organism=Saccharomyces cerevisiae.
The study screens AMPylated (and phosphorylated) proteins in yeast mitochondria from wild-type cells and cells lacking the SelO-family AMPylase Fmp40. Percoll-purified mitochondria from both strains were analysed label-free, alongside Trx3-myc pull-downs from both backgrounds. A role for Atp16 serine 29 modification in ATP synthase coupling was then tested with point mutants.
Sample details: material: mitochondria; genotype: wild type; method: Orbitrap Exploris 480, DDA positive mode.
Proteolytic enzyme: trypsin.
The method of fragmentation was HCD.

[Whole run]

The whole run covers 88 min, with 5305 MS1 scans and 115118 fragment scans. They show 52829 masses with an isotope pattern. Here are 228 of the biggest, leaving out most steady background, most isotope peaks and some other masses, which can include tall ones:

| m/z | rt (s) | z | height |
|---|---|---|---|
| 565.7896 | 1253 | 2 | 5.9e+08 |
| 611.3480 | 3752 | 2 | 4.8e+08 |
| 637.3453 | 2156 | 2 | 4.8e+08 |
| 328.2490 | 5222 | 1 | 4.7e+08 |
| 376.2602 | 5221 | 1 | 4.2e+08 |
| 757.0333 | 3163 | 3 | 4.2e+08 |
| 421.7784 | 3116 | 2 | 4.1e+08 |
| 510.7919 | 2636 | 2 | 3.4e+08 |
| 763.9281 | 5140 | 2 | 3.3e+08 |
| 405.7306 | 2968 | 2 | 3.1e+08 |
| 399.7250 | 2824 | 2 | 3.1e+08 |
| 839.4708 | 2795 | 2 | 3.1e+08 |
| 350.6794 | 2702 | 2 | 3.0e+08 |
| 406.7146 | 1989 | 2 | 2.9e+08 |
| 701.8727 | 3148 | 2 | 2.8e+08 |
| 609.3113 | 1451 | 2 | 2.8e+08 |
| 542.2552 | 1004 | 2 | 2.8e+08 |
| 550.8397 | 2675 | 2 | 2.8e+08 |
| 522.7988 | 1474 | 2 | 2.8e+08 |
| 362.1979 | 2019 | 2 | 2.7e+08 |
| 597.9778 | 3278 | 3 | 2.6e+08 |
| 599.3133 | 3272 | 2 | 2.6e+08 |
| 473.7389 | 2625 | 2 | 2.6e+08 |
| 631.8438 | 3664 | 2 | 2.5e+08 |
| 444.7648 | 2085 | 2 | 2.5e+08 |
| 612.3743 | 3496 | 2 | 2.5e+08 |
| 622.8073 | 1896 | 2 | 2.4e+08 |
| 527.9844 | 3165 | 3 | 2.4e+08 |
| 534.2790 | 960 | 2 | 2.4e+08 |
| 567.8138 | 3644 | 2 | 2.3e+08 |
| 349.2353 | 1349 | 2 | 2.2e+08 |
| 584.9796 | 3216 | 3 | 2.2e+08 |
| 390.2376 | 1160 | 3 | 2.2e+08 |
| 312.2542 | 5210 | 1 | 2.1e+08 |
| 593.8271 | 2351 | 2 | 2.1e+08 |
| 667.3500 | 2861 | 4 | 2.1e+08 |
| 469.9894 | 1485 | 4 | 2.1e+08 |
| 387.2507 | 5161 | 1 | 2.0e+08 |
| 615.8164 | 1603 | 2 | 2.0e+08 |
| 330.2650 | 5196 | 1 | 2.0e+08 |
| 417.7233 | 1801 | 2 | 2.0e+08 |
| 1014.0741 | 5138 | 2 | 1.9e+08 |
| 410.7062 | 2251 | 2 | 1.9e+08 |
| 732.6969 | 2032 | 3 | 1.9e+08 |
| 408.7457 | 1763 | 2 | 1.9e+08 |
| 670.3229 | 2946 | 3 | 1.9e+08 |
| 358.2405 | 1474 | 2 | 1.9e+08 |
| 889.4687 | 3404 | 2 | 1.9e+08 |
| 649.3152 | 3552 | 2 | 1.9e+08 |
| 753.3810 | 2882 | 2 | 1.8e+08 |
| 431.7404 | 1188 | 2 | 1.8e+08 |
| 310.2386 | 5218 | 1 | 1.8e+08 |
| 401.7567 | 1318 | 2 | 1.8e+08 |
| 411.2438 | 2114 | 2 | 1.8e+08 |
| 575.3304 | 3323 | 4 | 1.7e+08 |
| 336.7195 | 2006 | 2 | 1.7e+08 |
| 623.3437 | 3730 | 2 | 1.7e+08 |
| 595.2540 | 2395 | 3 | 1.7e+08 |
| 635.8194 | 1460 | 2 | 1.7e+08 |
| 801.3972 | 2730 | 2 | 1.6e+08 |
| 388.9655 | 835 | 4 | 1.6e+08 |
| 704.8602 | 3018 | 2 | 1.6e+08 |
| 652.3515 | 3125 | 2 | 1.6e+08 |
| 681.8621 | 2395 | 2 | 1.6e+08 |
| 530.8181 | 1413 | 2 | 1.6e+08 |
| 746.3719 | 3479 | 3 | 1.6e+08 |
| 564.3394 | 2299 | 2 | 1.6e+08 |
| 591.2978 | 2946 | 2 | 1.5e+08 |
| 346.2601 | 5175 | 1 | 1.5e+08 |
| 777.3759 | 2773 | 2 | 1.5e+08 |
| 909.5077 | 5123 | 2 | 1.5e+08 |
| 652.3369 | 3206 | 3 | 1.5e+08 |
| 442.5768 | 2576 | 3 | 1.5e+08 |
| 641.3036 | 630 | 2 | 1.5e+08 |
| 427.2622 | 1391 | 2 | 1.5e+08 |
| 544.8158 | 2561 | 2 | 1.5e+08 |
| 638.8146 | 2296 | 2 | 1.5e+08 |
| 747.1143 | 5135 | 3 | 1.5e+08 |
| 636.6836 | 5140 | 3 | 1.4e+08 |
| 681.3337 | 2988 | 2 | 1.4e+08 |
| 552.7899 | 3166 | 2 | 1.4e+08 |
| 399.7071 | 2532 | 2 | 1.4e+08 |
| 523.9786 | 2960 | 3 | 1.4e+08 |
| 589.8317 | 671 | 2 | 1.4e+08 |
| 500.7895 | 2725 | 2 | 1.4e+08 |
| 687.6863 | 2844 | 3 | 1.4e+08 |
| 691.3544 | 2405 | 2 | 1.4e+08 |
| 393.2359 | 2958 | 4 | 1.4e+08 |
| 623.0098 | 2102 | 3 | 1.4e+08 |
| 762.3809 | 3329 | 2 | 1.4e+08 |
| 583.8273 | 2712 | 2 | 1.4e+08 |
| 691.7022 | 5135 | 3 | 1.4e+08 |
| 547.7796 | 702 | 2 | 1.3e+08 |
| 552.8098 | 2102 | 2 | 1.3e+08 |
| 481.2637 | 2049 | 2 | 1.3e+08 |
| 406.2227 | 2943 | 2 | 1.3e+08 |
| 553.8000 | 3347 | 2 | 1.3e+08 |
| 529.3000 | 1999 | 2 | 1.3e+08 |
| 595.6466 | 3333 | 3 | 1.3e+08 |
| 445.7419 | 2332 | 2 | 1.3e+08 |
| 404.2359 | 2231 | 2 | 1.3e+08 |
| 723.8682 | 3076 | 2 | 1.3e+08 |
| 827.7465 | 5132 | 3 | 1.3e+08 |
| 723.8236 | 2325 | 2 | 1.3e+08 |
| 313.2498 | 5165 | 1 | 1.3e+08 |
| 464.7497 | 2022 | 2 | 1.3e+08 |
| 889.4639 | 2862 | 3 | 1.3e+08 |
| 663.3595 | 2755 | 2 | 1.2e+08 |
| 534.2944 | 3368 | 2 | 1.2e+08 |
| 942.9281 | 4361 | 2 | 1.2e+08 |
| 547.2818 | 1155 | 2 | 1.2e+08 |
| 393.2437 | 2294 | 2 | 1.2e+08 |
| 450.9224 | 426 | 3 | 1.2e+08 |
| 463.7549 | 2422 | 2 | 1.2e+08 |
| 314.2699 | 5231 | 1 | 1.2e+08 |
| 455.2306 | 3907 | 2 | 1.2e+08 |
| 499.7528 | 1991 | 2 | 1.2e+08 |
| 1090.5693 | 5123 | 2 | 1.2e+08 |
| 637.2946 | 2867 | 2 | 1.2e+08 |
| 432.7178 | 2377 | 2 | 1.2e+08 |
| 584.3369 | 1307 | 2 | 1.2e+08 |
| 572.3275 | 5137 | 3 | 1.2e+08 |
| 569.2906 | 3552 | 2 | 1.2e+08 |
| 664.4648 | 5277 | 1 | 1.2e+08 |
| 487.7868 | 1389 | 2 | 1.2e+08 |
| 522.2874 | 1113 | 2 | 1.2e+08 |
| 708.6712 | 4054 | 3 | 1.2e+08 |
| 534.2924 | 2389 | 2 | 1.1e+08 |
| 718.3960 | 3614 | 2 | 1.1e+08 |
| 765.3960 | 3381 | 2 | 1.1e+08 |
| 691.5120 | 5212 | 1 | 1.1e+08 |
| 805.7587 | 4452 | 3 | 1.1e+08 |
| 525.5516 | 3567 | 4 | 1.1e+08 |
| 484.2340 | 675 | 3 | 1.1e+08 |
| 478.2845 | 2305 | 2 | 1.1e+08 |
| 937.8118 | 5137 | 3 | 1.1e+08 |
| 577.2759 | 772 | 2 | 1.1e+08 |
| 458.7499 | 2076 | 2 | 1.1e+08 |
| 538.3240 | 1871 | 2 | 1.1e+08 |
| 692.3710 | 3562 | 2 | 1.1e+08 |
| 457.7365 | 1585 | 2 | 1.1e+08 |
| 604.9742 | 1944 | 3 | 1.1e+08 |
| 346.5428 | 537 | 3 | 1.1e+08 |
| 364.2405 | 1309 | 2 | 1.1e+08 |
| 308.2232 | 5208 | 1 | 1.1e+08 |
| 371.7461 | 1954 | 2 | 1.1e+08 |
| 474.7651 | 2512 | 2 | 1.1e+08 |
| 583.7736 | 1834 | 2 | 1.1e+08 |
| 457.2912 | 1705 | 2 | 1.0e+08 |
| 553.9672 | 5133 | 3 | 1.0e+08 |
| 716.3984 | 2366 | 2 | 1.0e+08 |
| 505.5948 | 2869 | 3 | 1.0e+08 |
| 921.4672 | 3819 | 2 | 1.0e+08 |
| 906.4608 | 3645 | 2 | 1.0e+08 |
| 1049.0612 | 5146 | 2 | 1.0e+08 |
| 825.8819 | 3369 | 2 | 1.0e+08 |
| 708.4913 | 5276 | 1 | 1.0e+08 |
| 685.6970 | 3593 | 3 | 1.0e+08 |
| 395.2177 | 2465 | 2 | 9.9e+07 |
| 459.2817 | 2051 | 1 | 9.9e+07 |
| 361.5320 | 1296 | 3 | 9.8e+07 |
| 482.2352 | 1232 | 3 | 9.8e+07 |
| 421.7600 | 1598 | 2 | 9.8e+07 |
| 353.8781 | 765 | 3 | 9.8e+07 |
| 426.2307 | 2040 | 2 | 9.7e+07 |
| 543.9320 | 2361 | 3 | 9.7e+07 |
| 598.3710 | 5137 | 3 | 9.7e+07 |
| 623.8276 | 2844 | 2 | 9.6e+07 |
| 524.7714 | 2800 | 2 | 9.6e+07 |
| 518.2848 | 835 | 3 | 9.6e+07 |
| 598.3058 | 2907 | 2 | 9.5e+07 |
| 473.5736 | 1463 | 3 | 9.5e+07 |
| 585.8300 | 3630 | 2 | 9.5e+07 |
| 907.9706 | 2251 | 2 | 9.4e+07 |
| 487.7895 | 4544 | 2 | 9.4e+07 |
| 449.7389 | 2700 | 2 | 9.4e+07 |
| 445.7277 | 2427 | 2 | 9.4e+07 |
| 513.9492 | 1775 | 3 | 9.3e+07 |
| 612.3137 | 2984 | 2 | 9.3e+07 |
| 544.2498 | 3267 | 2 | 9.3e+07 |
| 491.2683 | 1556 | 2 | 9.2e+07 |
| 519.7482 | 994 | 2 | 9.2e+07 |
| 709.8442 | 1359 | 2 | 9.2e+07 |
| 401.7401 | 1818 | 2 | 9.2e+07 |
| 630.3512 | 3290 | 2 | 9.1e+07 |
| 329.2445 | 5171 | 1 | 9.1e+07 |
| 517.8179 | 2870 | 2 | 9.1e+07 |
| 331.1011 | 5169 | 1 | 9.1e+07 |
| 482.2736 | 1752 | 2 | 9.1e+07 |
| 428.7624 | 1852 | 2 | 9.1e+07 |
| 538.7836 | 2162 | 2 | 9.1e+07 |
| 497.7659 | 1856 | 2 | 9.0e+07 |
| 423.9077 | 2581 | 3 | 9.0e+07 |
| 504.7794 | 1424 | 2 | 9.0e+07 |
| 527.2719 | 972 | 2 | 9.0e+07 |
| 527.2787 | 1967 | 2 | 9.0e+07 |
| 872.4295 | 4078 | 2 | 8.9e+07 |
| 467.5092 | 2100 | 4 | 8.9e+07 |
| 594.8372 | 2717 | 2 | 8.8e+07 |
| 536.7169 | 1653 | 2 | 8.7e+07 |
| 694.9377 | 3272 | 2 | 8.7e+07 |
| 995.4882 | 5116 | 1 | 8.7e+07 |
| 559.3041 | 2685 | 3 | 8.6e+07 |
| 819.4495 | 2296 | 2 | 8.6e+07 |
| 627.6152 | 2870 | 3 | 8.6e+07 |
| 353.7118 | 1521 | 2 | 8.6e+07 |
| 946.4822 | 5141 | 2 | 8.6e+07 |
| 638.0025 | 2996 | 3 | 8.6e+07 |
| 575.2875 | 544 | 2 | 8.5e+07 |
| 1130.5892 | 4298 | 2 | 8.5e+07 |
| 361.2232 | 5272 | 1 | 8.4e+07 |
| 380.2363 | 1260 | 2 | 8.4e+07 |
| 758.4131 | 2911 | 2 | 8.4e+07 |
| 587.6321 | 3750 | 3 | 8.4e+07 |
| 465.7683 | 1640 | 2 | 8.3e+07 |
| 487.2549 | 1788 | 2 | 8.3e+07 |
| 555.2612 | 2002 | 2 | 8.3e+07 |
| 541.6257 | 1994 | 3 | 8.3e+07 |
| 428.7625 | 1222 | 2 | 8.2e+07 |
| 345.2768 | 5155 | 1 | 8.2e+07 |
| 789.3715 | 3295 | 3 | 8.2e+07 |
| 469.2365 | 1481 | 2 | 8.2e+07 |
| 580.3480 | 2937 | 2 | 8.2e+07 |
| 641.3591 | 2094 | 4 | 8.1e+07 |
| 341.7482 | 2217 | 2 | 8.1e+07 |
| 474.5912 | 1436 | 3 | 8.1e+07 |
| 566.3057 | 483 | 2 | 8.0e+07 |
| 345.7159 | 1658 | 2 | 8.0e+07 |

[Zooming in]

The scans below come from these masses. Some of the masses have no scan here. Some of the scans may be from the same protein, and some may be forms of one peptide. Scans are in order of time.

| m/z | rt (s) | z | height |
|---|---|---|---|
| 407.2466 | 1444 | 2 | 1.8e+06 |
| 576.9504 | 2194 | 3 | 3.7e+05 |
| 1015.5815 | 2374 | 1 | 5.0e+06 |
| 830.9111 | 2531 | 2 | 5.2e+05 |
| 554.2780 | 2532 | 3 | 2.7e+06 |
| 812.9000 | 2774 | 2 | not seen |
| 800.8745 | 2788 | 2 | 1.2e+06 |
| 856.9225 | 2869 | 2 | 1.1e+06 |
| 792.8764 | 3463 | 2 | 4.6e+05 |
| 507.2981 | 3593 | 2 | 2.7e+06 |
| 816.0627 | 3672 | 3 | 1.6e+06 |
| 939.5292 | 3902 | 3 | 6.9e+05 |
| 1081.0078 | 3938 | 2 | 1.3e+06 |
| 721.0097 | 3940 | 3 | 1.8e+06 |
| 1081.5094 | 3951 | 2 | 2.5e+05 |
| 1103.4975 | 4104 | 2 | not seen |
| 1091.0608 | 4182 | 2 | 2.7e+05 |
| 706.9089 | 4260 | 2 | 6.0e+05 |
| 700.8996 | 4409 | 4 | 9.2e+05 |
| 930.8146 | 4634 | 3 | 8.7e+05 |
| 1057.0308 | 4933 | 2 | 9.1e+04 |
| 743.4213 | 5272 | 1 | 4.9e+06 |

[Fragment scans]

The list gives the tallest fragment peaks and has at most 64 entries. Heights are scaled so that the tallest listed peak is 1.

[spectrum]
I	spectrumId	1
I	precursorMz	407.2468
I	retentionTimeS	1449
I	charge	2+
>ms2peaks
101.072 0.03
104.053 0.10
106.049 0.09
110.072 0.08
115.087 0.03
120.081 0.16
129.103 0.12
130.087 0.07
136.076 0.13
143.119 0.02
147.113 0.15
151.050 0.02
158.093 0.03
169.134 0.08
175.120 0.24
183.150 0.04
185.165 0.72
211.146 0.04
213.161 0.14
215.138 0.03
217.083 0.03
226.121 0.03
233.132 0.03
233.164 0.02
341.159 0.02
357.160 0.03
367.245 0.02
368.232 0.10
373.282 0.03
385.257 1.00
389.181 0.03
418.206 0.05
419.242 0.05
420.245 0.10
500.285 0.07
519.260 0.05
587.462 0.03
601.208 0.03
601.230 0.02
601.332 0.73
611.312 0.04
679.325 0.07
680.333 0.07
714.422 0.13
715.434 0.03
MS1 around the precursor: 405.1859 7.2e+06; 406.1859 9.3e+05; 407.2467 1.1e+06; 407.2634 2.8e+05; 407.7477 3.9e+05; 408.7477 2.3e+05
Best hit: VITDPIR, 99%
Protein: Ribosome-releasing factor 2, mitochondrial (MEF2, P39677)
Peak identities: y1-17 (158.093), y1 (175.120), internal-PI-28 (183.150), a2 (185.165), internal-PI (211.146), b2 (213.161), internal-IT (215.138), internal-TD (217.083), y3-18 (367.245), y3-17 (368.232), y3 (385.257), y4 (500.285), y5 (601.332), y6 (714.422)

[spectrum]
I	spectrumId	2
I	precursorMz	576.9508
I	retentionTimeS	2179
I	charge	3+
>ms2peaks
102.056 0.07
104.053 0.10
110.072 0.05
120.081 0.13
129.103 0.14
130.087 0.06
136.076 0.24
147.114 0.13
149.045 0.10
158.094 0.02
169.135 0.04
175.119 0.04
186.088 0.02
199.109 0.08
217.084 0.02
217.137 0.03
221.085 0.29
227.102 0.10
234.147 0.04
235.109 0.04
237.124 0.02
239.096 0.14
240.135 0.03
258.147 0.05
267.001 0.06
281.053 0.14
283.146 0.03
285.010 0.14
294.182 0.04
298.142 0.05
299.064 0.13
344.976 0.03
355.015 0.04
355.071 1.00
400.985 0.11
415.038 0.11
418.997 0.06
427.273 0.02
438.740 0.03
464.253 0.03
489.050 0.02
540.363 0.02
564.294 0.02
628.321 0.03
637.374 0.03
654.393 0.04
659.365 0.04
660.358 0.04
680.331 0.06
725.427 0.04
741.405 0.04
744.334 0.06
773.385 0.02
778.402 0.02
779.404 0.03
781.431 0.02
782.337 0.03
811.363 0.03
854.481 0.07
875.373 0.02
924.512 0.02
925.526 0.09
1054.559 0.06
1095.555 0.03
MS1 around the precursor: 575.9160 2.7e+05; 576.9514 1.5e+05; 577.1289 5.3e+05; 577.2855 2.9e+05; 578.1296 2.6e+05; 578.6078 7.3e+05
Best hit: KLNALNAEMSESM[Oxidation]FK, 85%; else KLNALNAEM[Oxidation]SESMFK, 15%
Protein: Small ribosomal subunit protein mS47 (EHD3, P28817)
Peak identities under the best match: immonium E (102.056), immonium M (104.053), immonium F (120.081), y1-18 (129.103), y1-17 (130.087), y1 (147.114), y2 (294.182), b4 (427.273), y4-64 (464.253), b5 (540.363), b6-17 (637.374), b6 (654.393), y6-64 (680.331), b7 (725.427), y6 (744.334), b8 (854.481), y7 (875.373), b10-18 (1054.559)

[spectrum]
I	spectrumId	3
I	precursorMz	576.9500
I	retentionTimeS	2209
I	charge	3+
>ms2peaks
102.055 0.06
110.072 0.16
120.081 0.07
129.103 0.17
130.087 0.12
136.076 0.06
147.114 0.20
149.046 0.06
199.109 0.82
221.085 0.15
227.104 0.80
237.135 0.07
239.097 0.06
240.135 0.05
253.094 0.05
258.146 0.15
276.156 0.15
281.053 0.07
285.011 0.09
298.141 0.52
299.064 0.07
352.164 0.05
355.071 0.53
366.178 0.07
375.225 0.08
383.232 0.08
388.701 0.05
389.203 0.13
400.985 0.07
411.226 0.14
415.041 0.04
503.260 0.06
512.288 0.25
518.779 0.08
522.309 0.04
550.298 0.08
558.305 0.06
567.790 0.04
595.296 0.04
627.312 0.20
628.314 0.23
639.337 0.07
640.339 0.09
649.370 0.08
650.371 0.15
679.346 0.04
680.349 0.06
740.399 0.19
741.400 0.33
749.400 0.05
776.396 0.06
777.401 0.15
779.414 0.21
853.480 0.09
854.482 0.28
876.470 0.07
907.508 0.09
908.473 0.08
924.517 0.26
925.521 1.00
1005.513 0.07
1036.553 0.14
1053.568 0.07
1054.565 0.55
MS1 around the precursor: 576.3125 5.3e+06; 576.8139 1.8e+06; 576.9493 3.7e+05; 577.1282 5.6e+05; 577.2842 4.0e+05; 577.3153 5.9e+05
Best hit: KLNALNAEM[Oxidation]SESMFK, 35%; else KLNALNAEMSESM[Oxidation]FK, 25%; else something else, 40%
Protein: Small ribosomal subunit protein mS47 (EHD3, P28817), if the peptide is right
Peak identities under the best match: immonium E (102.055), immonium F (120.081), y1-18 (129.103), y1-17 (130.087), y1 (147.114), b8 (854.482)

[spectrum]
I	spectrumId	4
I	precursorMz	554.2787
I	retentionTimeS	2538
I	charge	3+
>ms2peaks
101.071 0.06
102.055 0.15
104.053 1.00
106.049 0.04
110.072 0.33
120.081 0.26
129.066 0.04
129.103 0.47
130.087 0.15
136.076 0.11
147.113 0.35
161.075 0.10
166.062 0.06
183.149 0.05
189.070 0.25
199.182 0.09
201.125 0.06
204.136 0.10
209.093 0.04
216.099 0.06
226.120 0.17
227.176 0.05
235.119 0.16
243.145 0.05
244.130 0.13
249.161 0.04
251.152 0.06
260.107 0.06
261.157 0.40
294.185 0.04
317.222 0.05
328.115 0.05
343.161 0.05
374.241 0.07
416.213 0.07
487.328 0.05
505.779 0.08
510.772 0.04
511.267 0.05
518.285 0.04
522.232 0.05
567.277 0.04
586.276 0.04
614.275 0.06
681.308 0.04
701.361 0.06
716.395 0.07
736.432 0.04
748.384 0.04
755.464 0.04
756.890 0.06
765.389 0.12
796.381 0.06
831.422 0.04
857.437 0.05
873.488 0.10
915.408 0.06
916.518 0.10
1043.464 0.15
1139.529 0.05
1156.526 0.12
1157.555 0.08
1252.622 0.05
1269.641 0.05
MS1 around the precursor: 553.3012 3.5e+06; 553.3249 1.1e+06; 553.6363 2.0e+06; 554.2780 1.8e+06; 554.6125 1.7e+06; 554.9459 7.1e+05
Best hit: MGASFNHTVNDLINK, 99%
Protein: Ribosome-releasing factor 2, mitochondrial (MEF2, P39677)
Peak identities: internal-GA-28 (101.071), immonium M (104.053), immonium H (110.072), immonium F (120.081), internal-GA (129.066), y1-18 (129.103), y1-17 (130.087), y1 (147.113), a2 (161.075), b2 (189.070), internal-LI-28 (199.182), internal-TV (201.125), internal-GAS (216.099), internal-LI (227.176), y2-18 (243.145), y2-17 (244.130), b3 (260.107), y2 (261.157), internal-NDL (343.161), y3 (374.241), y4 (487.328), y9-18^2+ (518.285), y12^2+ (701.361), y6 (716.395), y14^2+ (765.389), y8 (916.518)

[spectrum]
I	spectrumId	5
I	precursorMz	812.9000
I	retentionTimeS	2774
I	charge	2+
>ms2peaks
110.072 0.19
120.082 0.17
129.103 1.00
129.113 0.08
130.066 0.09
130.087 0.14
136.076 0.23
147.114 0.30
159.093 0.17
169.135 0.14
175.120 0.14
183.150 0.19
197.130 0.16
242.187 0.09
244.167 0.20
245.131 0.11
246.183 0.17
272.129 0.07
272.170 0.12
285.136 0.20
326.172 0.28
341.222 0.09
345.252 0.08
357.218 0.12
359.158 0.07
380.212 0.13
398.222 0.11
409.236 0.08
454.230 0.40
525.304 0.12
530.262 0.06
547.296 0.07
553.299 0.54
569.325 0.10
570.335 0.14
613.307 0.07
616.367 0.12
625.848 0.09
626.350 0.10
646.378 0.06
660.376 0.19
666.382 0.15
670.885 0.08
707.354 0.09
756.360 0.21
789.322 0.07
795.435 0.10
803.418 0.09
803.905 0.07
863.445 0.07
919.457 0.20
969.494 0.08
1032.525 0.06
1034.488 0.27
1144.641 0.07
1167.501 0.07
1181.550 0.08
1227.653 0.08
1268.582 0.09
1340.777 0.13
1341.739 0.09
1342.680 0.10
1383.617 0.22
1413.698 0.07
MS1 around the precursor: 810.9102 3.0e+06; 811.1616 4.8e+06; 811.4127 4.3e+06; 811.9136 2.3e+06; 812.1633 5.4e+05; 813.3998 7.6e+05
Best hit: IKDSFN[Deamidated]GSDWEVVK, 99%
Protein: Small ribosomal subunit protein mS42 (RSM26, P47141)
Peak identities: immonium F (120.082), y1-18 (129.103), y1-17 (130.087), y1 (147.114), immonium W (159.093), b2 (242.187), y2 (246.183), y3 (345.252), b3 (357.218), y5 (660.376), y13^2+ (756.360), y8 (919.457), y9 (1034.488), y10 (1181.550), y11 (1268.582), y12 (1383.617)

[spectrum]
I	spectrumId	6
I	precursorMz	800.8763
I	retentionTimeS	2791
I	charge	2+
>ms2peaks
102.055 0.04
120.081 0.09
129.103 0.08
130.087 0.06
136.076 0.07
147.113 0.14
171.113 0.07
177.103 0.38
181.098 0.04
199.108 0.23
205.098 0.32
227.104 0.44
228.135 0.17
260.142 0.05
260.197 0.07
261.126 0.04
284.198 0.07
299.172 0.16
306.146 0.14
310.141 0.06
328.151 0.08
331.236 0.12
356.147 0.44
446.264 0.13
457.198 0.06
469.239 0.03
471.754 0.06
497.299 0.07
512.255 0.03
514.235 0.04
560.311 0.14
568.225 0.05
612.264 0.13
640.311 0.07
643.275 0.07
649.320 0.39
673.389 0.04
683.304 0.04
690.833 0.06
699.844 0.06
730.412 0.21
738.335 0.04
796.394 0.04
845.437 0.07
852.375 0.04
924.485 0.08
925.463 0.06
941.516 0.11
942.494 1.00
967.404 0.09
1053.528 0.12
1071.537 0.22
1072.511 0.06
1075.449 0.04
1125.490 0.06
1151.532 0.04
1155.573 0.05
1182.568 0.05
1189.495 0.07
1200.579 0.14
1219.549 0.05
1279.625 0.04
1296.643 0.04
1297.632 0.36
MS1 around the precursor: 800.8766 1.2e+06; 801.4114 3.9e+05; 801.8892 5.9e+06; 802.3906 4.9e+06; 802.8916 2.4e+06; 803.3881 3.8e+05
Best hit: LNALNAEM[Oxidation]SESMFK, 85%; else something else, 15%
Protein: Small ribosomal subunit protein mS47 (EHD3, P28817)
Peak identities: immonium E (102.055), immonium F (120.081), y1-18 (129.103), y1-17 (130.087), y1 (147.113), b2 (228.135), b3 (299.172), y4 (512.255), y11-17^2+ (643.275), y9 (1075.449), y10-64 (1125.490), y10 (1189.495)

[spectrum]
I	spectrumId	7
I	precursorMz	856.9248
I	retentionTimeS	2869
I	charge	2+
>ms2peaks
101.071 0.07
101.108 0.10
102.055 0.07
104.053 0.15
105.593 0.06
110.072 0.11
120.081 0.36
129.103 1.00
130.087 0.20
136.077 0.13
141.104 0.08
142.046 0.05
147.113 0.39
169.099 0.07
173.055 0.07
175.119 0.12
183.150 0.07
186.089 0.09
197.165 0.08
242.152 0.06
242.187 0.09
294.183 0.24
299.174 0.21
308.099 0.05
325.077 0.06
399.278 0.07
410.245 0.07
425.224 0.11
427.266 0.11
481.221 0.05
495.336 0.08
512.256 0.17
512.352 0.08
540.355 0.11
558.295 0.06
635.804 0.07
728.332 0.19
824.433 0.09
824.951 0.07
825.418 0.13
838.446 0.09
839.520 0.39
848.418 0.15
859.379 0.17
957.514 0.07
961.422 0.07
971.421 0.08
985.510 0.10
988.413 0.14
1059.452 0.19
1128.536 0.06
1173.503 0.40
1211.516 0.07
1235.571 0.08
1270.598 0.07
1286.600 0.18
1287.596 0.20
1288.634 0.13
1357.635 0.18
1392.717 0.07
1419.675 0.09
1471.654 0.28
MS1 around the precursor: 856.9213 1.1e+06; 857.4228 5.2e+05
Relative to scan 2, this peptide measures about 16.00 Da lighter. Shared peaks include that scan's b4, b5, y1 and y2. Shifted by that mass: that scan's y6 to 728.332, y7 to 859.379.
Best hit: KLNALNAEMSESMFK, 99%
Protein: Small ribosomal subunit protein mS47 (EHD3, P28817)
Peak identities: a1 (101.108), immonium E (102.055), immonium M (104.053), immonium F (120.081), y1-18 (129.103), y1-17 (130.087), y1 (147.113), internal-NA (186.089), b2 (242.187), y2 (294.183), internal-LNA (299.174), b4-17 (410.245), y3 (425.224), b4 (427.266), y4 (512.256), b5 (540.355), b12-18^2+ (635.804), y6 (728.332), prec-17^2+ (848.418), y7 (859.379), b9 (985.510), y8 (988.413), y9 (1059.452), y10 (1173.503), b12-18 (1270.598), y11 (1286.600), y11 isotope (1287.596), b12 (1288.634), y12 (1357.635), b13 (1419.675), y13 (1471.654)

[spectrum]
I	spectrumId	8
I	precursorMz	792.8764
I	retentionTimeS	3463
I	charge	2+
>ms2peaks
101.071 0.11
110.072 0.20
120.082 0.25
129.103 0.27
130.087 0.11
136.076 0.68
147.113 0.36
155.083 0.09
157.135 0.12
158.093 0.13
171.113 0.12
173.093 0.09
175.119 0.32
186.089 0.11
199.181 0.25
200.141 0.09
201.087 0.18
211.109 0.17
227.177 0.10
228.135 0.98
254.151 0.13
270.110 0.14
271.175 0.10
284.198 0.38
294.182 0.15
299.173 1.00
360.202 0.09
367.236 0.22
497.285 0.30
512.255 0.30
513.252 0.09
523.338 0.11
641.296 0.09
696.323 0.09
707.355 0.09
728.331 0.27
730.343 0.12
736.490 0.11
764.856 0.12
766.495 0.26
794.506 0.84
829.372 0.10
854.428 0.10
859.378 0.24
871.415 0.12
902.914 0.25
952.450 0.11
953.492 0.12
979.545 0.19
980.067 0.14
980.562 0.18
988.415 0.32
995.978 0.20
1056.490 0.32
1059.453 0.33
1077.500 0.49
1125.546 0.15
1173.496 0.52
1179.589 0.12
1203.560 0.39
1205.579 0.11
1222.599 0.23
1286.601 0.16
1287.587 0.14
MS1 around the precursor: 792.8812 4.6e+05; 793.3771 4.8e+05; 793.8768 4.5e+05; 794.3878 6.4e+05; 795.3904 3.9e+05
Against scan 6, this peptide measures about 16.00 Da lighter. The peaks in common include scan 6's b2, b3, y1 and y4. Moved by the same mass: that scan's y9 to 1059.453, y10 to 1173.496.
Best hit: LNALNAEMSESMFK, 99%
Protein: Small ribosomal subunit protein mS47 (EHD3, P28817)
Peak identities: immonium F (120.082), y1-18 (129.103), y1-17 (130.087), y1 (147.113), a2 (200.141), b2-17 (211.109), b2 (228.135), a3 (271.175), y2 (294.182), b3 (299.173), y4 (512.255), y5 (641.296), y6 (728.331), y7 (859.378), y8 (988.415), y9 (1059.453), y10 (1173.496)

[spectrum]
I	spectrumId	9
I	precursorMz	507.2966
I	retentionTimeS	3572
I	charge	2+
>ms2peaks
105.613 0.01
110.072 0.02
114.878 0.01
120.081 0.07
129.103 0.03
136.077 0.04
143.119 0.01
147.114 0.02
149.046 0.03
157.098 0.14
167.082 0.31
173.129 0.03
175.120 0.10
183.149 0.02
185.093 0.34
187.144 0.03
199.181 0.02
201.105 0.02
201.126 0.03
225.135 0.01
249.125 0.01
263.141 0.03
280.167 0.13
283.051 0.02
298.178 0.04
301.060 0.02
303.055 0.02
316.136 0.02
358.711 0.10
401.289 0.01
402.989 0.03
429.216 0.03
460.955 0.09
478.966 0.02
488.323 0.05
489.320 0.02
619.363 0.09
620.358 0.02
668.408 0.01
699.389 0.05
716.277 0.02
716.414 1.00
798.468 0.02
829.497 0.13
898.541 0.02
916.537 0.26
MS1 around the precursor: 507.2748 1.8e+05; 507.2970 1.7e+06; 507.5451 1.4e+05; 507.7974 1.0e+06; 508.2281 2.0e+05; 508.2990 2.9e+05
Best hit: PSLPMSLLR, 99%
Protein: Small ribosomal subunit protein mS47 (EHD3, P28817)
Peak identities: a2 (157.098), b2-18 (167.082), internal-SL-28 (173.129), y1 (175.120), b2 (185.093), internal-SL (201.126), b3-18 (280.167), b3 (298.178), internal-PMS (316.136), y6^2+ (358.711), y3 (401.289), internal-SLPM (429.216), y4 (488.323), y5 (619.363), y6-17 (699.389), y6 (716.414), y7 (829.497), y8 (916.537)

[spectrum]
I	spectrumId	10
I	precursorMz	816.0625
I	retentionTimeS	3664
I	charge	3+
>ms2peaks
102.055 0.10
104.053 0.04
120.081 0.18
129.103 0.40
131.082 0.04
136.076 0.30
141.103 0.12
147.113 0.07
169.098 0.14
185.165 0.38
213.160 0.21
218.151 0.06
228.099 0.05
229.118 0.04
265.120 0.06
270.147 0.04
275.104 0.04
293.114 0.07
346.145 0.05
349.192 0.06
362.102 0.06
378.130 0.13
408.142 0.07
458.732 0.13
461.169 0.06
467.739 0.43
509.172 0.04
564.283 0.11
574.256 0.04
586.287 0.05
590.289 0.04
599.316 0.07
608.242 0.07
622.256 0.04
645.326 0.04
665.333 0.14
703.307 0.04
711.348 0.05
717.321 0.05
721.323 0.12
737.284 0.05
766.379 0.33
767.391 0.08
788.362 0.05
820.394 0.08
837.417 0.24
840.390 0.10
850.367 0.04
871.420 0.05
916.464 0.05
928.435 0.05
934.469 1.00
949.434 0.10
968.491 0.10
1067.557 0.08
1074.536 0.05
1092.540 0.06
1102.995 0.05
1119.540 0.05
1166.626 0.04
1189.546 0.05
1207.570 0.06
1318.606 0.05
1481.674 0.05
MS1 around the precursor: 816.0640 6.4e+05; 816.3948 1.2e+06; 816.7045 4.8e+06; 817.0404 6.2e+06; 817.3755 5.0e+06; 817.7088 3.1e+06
Compared with scan 5, this peptide measures about 821.38 Da heavier. Moved by the same mass: scan 5's y1 to 968.491 (y7 here), y2 to 1067.557 (y8 here), y3 to 1166.626 (y9 here).
Best hit: IKDSFN[Deamidated]GSDWEVVKEEMIYR, 60%; else something else, 40%
Protein: Small ribosomal subunit protein mS42 (RSM26, P47141), if the peptide is right
Peak identities: immonium E (102.055), immonium M (104.053), immonium F (120.081), immonium Y (136.076), y5 (711.348), y6 (840.390), y15^2+ (928.435), y7 (968.491), y8 (1067.557), y18^2+ (1102.995), y9 (1166.626)

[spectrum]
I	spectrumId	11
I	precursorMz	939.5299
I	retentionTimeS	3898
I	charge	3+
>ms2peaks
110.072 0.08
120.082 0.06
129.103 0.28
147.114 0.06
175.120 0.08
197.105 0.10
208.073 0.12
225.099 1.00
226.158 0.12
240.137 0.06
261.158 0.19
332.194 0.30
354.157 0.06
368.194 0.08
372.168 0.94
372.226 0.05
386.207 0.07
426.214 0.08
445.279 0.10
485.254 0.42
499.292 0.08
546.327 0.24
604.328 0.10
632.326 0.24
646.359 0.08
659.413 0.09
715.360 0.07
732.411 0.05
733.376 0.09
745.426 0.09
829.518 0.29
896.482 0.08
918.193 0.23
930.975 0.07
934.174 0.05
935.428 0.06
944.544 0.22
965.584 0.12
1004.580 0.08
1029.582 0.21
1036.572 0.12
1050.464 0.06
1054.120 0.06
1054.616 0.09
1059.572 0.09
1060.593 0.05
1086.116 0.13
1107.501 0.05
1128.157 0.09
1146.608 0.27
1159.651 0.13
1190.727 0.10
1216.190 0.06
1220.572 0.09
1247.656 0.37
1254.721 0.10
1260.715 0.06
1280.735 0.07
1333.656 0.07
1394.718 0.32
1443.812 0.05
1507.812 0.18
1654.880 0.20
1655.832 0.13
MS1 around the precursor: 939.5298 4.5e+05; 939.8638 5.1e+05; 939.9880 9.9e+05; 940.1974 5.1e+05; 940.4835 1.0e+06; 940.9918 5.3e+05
Best hit: KEQLFVSQLTSITSPKPSLPM[Oxidation]SLLR, 90%
Protein: Small ribosomal subunit protein mS47 (EHD3, P28817)
Peak identities: immonium F (120.082), y1 (175.120), b2-18 (240.137), b3-18 (368.194), b3 (386.207), b4 (499.292), b5 (646.359), y6 (732.411), b6 (745.426), prec-64^3+ (918.193), y9-64 (965.584), y19-64^2+ (1004.580), y9 (1029.582), y19^2+ (1036.572), y20-64^2+ (1054.120), y20-64^2+ isotope (1054.616), y20^2+ (1086.116), y21^2+ (1159.651), y11-64 (1190.727), y22^2+ (1216.190), y11 (1254.721)

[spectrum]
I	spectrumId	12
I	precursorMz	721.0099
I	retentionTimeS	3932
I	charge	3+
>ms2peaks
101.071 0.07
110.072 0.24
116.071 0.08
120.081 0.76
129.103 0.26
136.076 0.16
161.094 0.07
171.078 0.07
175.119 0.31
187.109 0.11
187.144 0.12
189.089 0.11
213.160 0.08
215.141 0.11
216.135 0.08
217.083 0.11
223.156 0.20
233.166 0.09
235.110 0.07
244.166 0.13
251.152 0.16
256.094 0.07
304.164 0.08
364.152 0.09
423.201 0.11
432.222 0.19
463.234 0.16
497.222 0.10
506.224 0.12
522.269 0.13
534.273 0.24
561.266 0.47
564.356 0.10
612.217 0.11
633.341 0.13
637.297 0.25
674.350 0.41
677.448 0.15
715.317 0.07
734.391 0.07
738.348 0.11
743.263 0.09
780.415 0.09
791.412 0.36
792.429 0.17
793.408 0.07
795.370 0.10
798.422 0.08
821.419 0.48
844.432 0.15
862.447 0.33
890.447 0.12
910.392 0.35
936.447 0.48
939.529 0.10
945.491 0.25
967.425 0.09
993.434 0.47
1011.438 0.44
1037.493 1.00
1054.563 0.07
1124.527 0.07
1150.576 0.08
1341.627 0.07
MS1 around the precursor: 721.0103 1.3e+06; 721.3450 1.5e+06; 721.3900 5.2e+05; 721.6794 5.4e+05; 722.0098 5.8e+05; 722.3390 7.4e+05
Best hit: HIGDVDTGDTITDFLEQER, 99%
Protein: Ribosome-releasing factor 2, mitochondrial (MEF2, P39677)
Peak identities: immonium Q (101.071), immonium H (110.072), immonium F (120.081), y1 (175.119), internal-TI-28 (187.144), internal-DT-28 (189.089), internal-TI (215.141), internal-DT (217.083), a2 (223.156), b2 (251.152), y2 (304.164), internal-TDF (364.152), b4 (423.201), y3 (432.222), b10-18^2+ (497.222), b10^2+ (506.224), b5 (522.269), y4 (561.266), b6 (637.297), y5 (674.350), b7 (738.348), b8 (795.370), y6 (821.419), b9 (910.392), y7 (936.447), b10-18 (993.434), b10 (1011.438), y8 (1037.493), b11 (1124.527), y9 (1150.576)

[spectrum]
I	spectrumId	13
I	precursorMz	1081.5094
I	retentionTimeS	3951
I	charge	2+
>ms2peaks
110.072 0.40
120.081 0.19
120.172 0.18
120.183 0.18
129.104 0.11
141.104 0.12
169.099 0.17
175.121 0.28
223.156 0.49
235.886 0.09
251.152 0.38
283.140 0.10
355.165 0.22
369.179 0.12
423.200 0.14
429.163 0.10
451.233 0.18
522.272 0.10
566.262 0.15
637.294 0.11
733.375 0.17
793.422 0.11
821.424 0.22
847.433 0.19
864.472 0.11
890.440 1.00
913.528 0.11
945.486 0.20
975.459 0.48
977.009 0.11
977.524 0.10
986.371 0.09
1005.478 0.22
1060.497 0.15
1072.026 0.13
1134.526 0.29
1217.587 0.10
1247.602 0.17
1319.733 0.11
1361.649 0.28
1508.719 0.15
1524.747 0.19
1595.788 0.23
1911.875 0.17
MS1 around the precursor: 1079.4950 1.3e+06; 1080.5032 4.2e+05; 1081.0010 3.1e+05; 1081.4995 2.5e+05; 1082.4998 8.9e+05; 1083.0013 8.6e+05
Best hit: HIGDVDTGDTITDFLEQER via the M+1 peak, 90%
Protein: Ribosome-releasing factor 2, mitochondrial (MEF2, P39677)
Peak identities: immonium H (110.072), immonium F (120.081), y1 (175.121), a2 (223.156), b2 (251.152), b4 (423.200), b5 (522.272), b6 (637.294), y6 (821.424), prec-18^2+ (1072.026), y13 (1524.747)

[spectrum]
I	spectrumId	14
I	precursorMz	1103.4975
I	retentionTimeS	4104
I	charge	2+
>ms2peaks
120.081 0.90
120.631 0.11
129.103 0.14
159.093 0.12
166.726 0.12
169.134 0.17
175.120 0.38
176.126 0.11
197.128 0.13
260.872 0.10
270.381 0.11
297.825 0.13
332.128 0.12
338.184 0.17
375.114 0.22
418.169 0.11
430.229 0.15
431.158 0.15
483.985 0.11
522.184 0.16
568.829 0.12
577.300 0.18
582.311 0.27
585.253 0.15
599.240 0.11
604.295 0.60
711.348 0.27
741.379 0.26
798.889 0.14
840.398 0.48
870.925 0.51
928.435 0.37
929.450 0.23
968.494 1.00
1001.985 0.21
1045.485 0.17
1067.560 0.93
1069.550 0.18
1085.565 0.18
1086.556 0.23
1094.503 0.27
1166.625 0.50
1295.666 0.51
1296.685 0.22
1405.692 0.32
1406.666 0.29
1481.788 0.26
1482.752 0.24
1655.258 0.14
Best hit: DSFN[Deamidated]GSDWEVVKEEMIYR via the M+1 peak, 90%
Protein: Small ribosomal subunit protein mS42 (RSM26, P47141)
Peak identities: immonium F (120.081), immonium W (159.093), y1 (175.120), b3-18 (332.128), y2 (338.184), internal-N[Deamidated]GSD (375.114), internal-DWE (431.158), b5 (522.184), y4 (582.311), y5 (711.348), y11^2+ (741.379), y12^2+ (798.889), y6 (840.398), y14^2+ (870.925), y15^2+ (928.435), y7 (968.494), y17^2+ (1045.485), y8 (1067.560), y9 (1166.625), y10 (1295.666)

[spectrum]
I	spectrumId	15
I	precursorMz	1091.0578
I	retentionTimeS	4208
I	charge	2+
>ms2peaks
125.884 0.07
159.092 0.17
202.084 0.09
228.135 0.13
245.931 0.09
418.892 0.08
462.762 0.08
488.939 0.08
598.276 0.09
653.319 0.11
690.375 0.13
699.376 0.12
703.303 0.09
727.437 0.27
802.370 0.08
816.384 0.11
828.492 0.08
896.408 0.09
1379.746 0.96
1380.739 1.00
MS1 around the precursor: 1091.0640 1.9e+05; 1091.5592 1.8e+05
Best hit: INSDWSVPPDIETPQEILK, 90%
Protein: Ribosome-releasing factor 2, mitochondrial (MEF2, P39677)
Peak identities: immonium W (159.092), internal-NS (202.084), b2 (228.135), internal-PPDIET (653.319), y12^2+ (690.375), b6 (703.303), y6 (727.437), b7 (802.370), y7 (828.492), y12 (1379.746), y12 isotope (1380.739)

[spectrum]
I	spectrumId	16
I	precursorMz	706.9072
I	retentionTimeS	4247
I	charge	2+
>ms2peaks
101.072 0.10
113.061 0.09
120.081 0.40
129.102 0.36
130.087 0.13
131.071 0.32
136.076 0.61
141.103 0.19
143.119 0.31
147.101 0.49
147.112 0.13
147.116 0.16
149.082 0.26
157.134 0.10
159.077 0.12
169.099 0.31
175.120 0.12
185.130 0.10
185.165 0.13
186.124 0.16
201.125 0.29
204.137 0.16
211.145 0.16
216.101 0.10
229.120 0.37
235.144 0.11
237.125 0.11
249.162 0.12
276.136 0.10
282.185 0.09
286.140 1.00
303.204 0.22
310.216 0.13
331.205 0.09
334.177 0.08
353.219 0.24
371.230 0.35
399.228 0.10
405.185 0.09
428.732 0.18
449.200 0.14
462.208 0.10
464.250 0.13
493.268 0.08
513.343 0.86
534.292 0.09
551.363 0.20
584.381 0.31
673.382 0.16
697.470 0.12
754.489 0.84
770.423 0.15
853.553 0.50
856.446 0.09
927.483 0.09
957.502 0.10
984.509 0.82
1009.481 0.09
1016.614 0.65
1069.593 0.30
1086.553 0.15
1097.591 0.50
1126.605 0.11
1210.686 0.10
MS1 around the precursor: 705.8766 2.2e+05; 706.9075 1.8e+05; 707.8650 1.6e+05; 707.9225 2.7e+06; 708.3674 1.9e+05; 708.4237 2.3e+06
Best hit: unknown

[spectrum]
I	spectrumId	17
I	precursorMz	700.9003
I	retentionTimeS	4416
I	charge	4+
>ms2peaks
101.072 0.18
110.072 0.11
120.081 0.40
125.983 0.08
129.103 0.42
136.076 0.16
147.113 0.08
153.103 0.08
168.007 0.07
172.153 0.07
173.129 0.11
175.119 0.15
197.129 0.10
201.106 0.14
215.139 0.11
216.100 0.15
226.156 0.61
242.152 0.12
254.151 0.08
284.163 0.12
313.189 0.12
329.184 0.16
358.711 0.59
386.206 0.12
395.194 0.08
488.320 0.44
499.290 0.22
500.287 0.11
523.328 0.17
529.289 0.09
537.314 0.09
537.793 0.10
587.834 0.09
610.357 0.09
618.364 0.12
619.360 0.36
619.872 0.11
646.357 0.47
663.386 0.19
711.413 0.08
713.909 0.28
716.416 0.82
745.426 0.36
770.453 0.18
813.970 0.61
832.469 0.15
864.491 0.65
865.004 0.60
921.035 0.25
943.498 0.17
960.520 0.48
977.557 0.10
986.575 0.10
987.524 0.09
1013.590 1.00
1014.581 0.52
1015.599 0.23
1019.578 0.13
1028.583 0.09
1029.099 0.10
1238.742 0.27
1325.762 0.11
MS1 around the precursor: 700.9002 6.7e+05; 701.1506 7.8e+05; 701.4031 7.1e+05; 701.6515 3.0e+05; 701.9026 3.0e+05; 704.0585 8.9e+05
Compared with scan 11, the neutral mass is about 16.00 Da lighter. Recurring here: scan 11's b3, b4, b5, b6 and y1. Moved by the same mass, divided by the ion's charge: scan 11's y6 to 716.416, y9 to 1013.590, y11 to 1238.742, y19^2+ to 1028.583.
Best hit: KEQLFVSQLTSITSPKPSLPMSLLR, 99%
Protein: Small ribosomal subunit protein mS47 (EHD3, P28817)
Peak identities: immonium Q (101.072), immonium F (120.081), y1 (175.119), internal-LT-18 (197.129), internal-LT (215.139), internal-SQ (216.100), internal-PK (226.156), internal-QL (242.152), internal-SPK (313.189), internal-SQL (329.184), y6^2+ (358.711), b3 (386.206), y4 (488.320), b4 (499.290), internal-PKPSL (523.328), b10^2+ (587.834), a5 (618.364), y5 (619.360), y11^2+ (619.872), b5 (646.357), y12^2+ (663.386), y13^2+ (713.909), y6 (716.416), b6 (745.426), y14^2+ (770.453), y15^2+ (813.970), b7 (832.469), y16^2+ (864.491), y17^2+ (921.035), b8-17 (943.498), b8 (960.520), y9 (1013.590), y19-18^2+ (1019.578), y19^2+ (1028.583), y11 (1238.742), y12 (1325.762)

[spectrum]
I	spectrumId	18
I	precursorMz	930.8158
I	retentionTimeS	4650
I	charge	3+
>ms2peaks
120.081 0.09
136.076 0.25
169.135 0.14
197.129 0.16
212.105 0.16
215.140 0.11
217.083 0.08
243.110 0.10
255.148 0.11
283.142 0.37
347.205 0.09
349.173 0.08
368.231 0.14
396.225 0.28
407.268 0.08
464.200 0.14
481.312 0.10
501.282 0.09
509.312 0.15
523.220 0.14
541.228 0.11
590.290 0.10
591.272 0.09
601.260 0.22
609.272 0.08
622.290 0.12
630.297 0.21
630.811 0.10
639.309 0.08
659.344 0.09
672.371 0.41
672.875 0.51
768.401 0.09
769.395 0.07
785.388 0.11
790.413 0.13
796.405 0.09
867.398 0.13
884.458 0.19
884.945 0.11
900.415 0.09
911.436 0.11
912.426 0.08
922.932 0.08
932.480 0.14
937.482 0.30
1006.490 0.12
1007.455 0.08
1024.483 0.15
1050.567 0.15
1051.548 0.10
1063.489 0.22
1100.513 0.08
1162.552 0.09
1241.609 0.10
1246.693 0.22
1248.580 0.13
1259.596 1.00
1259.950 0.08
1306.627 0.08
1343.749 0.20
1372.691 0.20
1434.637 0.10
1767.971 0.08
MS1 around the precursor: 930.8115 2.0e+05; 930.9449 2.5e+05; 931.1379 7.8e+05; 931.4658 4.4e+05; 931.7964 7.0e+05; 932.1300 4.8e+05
Best hit: FMTTQPQLNVTDAPPVLFTVQDTAR, 90%
Protein: Small ribosomal subunit protein mS47 (EHD3, P28817)
Peak identities: immonium F (120.081), y3 (347.205), y5 (590.290), b5-18 (591.272), b5 (609.272), y12^2+ (672.371), y12^2+ isotope (672.875), y7 (790.413), y8 (937.482), y9 (1050.567), y11 (1246.693), y12 (1343.749)

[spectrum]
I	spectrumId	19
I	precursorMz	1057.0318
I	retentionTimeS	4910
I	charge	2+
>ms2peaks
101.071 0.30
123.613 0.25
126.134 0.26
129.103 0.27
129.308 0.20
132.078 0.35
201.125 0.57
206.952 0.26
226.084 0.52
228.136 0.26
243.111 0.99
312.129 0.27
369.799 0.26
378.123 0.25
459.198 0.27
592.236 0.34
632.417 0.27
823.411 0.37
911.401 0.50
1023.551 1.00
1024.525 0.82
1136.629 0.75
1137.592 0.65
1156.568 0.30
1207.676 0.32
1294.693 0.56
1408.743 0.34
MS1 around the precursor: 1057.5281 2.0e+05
Best hit: NQSFDLNSAISIDEFATLK, 90%
Protein: Small ribosomal subunit protein mS42 (RSM26, P47141)
Peak identities: immonium Q (101.071), y1-18 (129.103), internal-IS (201.125), b2-17 (226.084), internal-LN (228.136), b2 (243.111), b3-18 (312.129), b4-18 (459.198), b5 (592.236), y7 (823.411), y9 (1023.551), y10 (1136.629), y11 (1207.676), y12 (1294.693), y13 (1408.743)

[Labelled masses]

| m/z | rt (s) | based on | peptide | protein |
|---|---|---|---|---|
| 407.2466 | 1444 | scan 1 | VITDPIR | MEF2 |
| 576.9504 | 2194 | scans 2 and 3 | KLNALNAEMSESM[Oxidation]FK (site uncertain) | EHD3 |
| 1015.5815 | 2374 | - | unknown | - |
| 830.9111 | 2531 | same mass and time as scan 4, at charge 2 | MGASFNHTVNDLINK | MEF2 |
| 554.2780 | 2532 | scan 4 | MGASFNHTVNDLINK | MEF2 |
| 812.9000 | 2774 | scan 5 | IKDSFN[Deamidated]GSDWEVVK | RSM26 |
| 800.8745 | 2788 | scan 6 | LNALNAEM[Oxidation]SESMFK | EHD3 |
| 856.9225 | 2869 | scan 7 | KLNALNAEMSESMFK | EHD3 |
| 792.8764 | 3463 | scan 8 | LNALNAEMSESMFK | EHD3 |
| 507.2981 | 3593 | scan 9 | PSLPMSLLR | EHD3 |
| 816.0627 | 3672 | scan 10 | IKDSFN[Deamidated]GSDWEVVKEEMIYR (uncertain) | RSM26, if the peptide is right |
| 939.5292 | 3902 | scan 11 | KEQLFVSQLTSITSPKPSLPM[Oxidation]SLLR | EHD3 |
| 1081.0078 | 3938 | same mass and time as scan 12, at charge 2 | HIGDVDTGDTITDFLEQER | MEF2 |
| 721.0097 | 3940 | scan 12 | HIGDVDTGDTITDFLEQER | MEF2 |
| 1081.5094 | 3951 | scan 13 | HIGDVDTGDTITDFLEQER via the M+1 peak | MEF2 |
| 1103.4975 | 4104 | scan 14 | DSFN[Deamidated]GSDWEVVKEEMIYR via the M+1 peak | RSM26 |
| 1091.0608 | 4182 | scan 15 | INSDWSVPPDIETPQEILK | MEF2 |
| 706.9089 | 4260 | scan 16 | unknown | - |
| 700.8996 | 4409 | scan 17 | KEQLFVSQLTSITSPKPSLPMSLLR | EHD3 |
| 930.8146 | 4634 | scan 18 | FMTTQPQLNVTDAPPVLFTVQDTAR | EHD3 |
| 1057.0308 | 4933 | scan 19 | NQSFDLNSAISIDEFATLK | RSM26 |
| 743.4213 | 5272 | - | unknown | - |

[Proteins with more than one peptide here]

- Scans 1, 4, 12, 13 and 15: 4 peptides of Ribosome-releasing factor 2, mitochondrial (MEF2, P39677). These scans cover residues 70-88, 170-184, 365-371 and 646-664 of its 819 residues.
- Scans 2, 6, 7, 8, 9, 11, 17 and 18: 5 peptides of Small ribosomal subunit protein mS47 (EHD3, P28817). These scans cover residues 24-48, 57-71 and 392-416 of its 500 residues. Scan 3 may belong here too.
- Scans 5, 14 and 19: 3 peptides of Small ribosomal subunit protein mS42 (RSM26, P47141). These scans cover residues 123-142 and 180-198 of its 266 residues. Scan 10 may belong here too.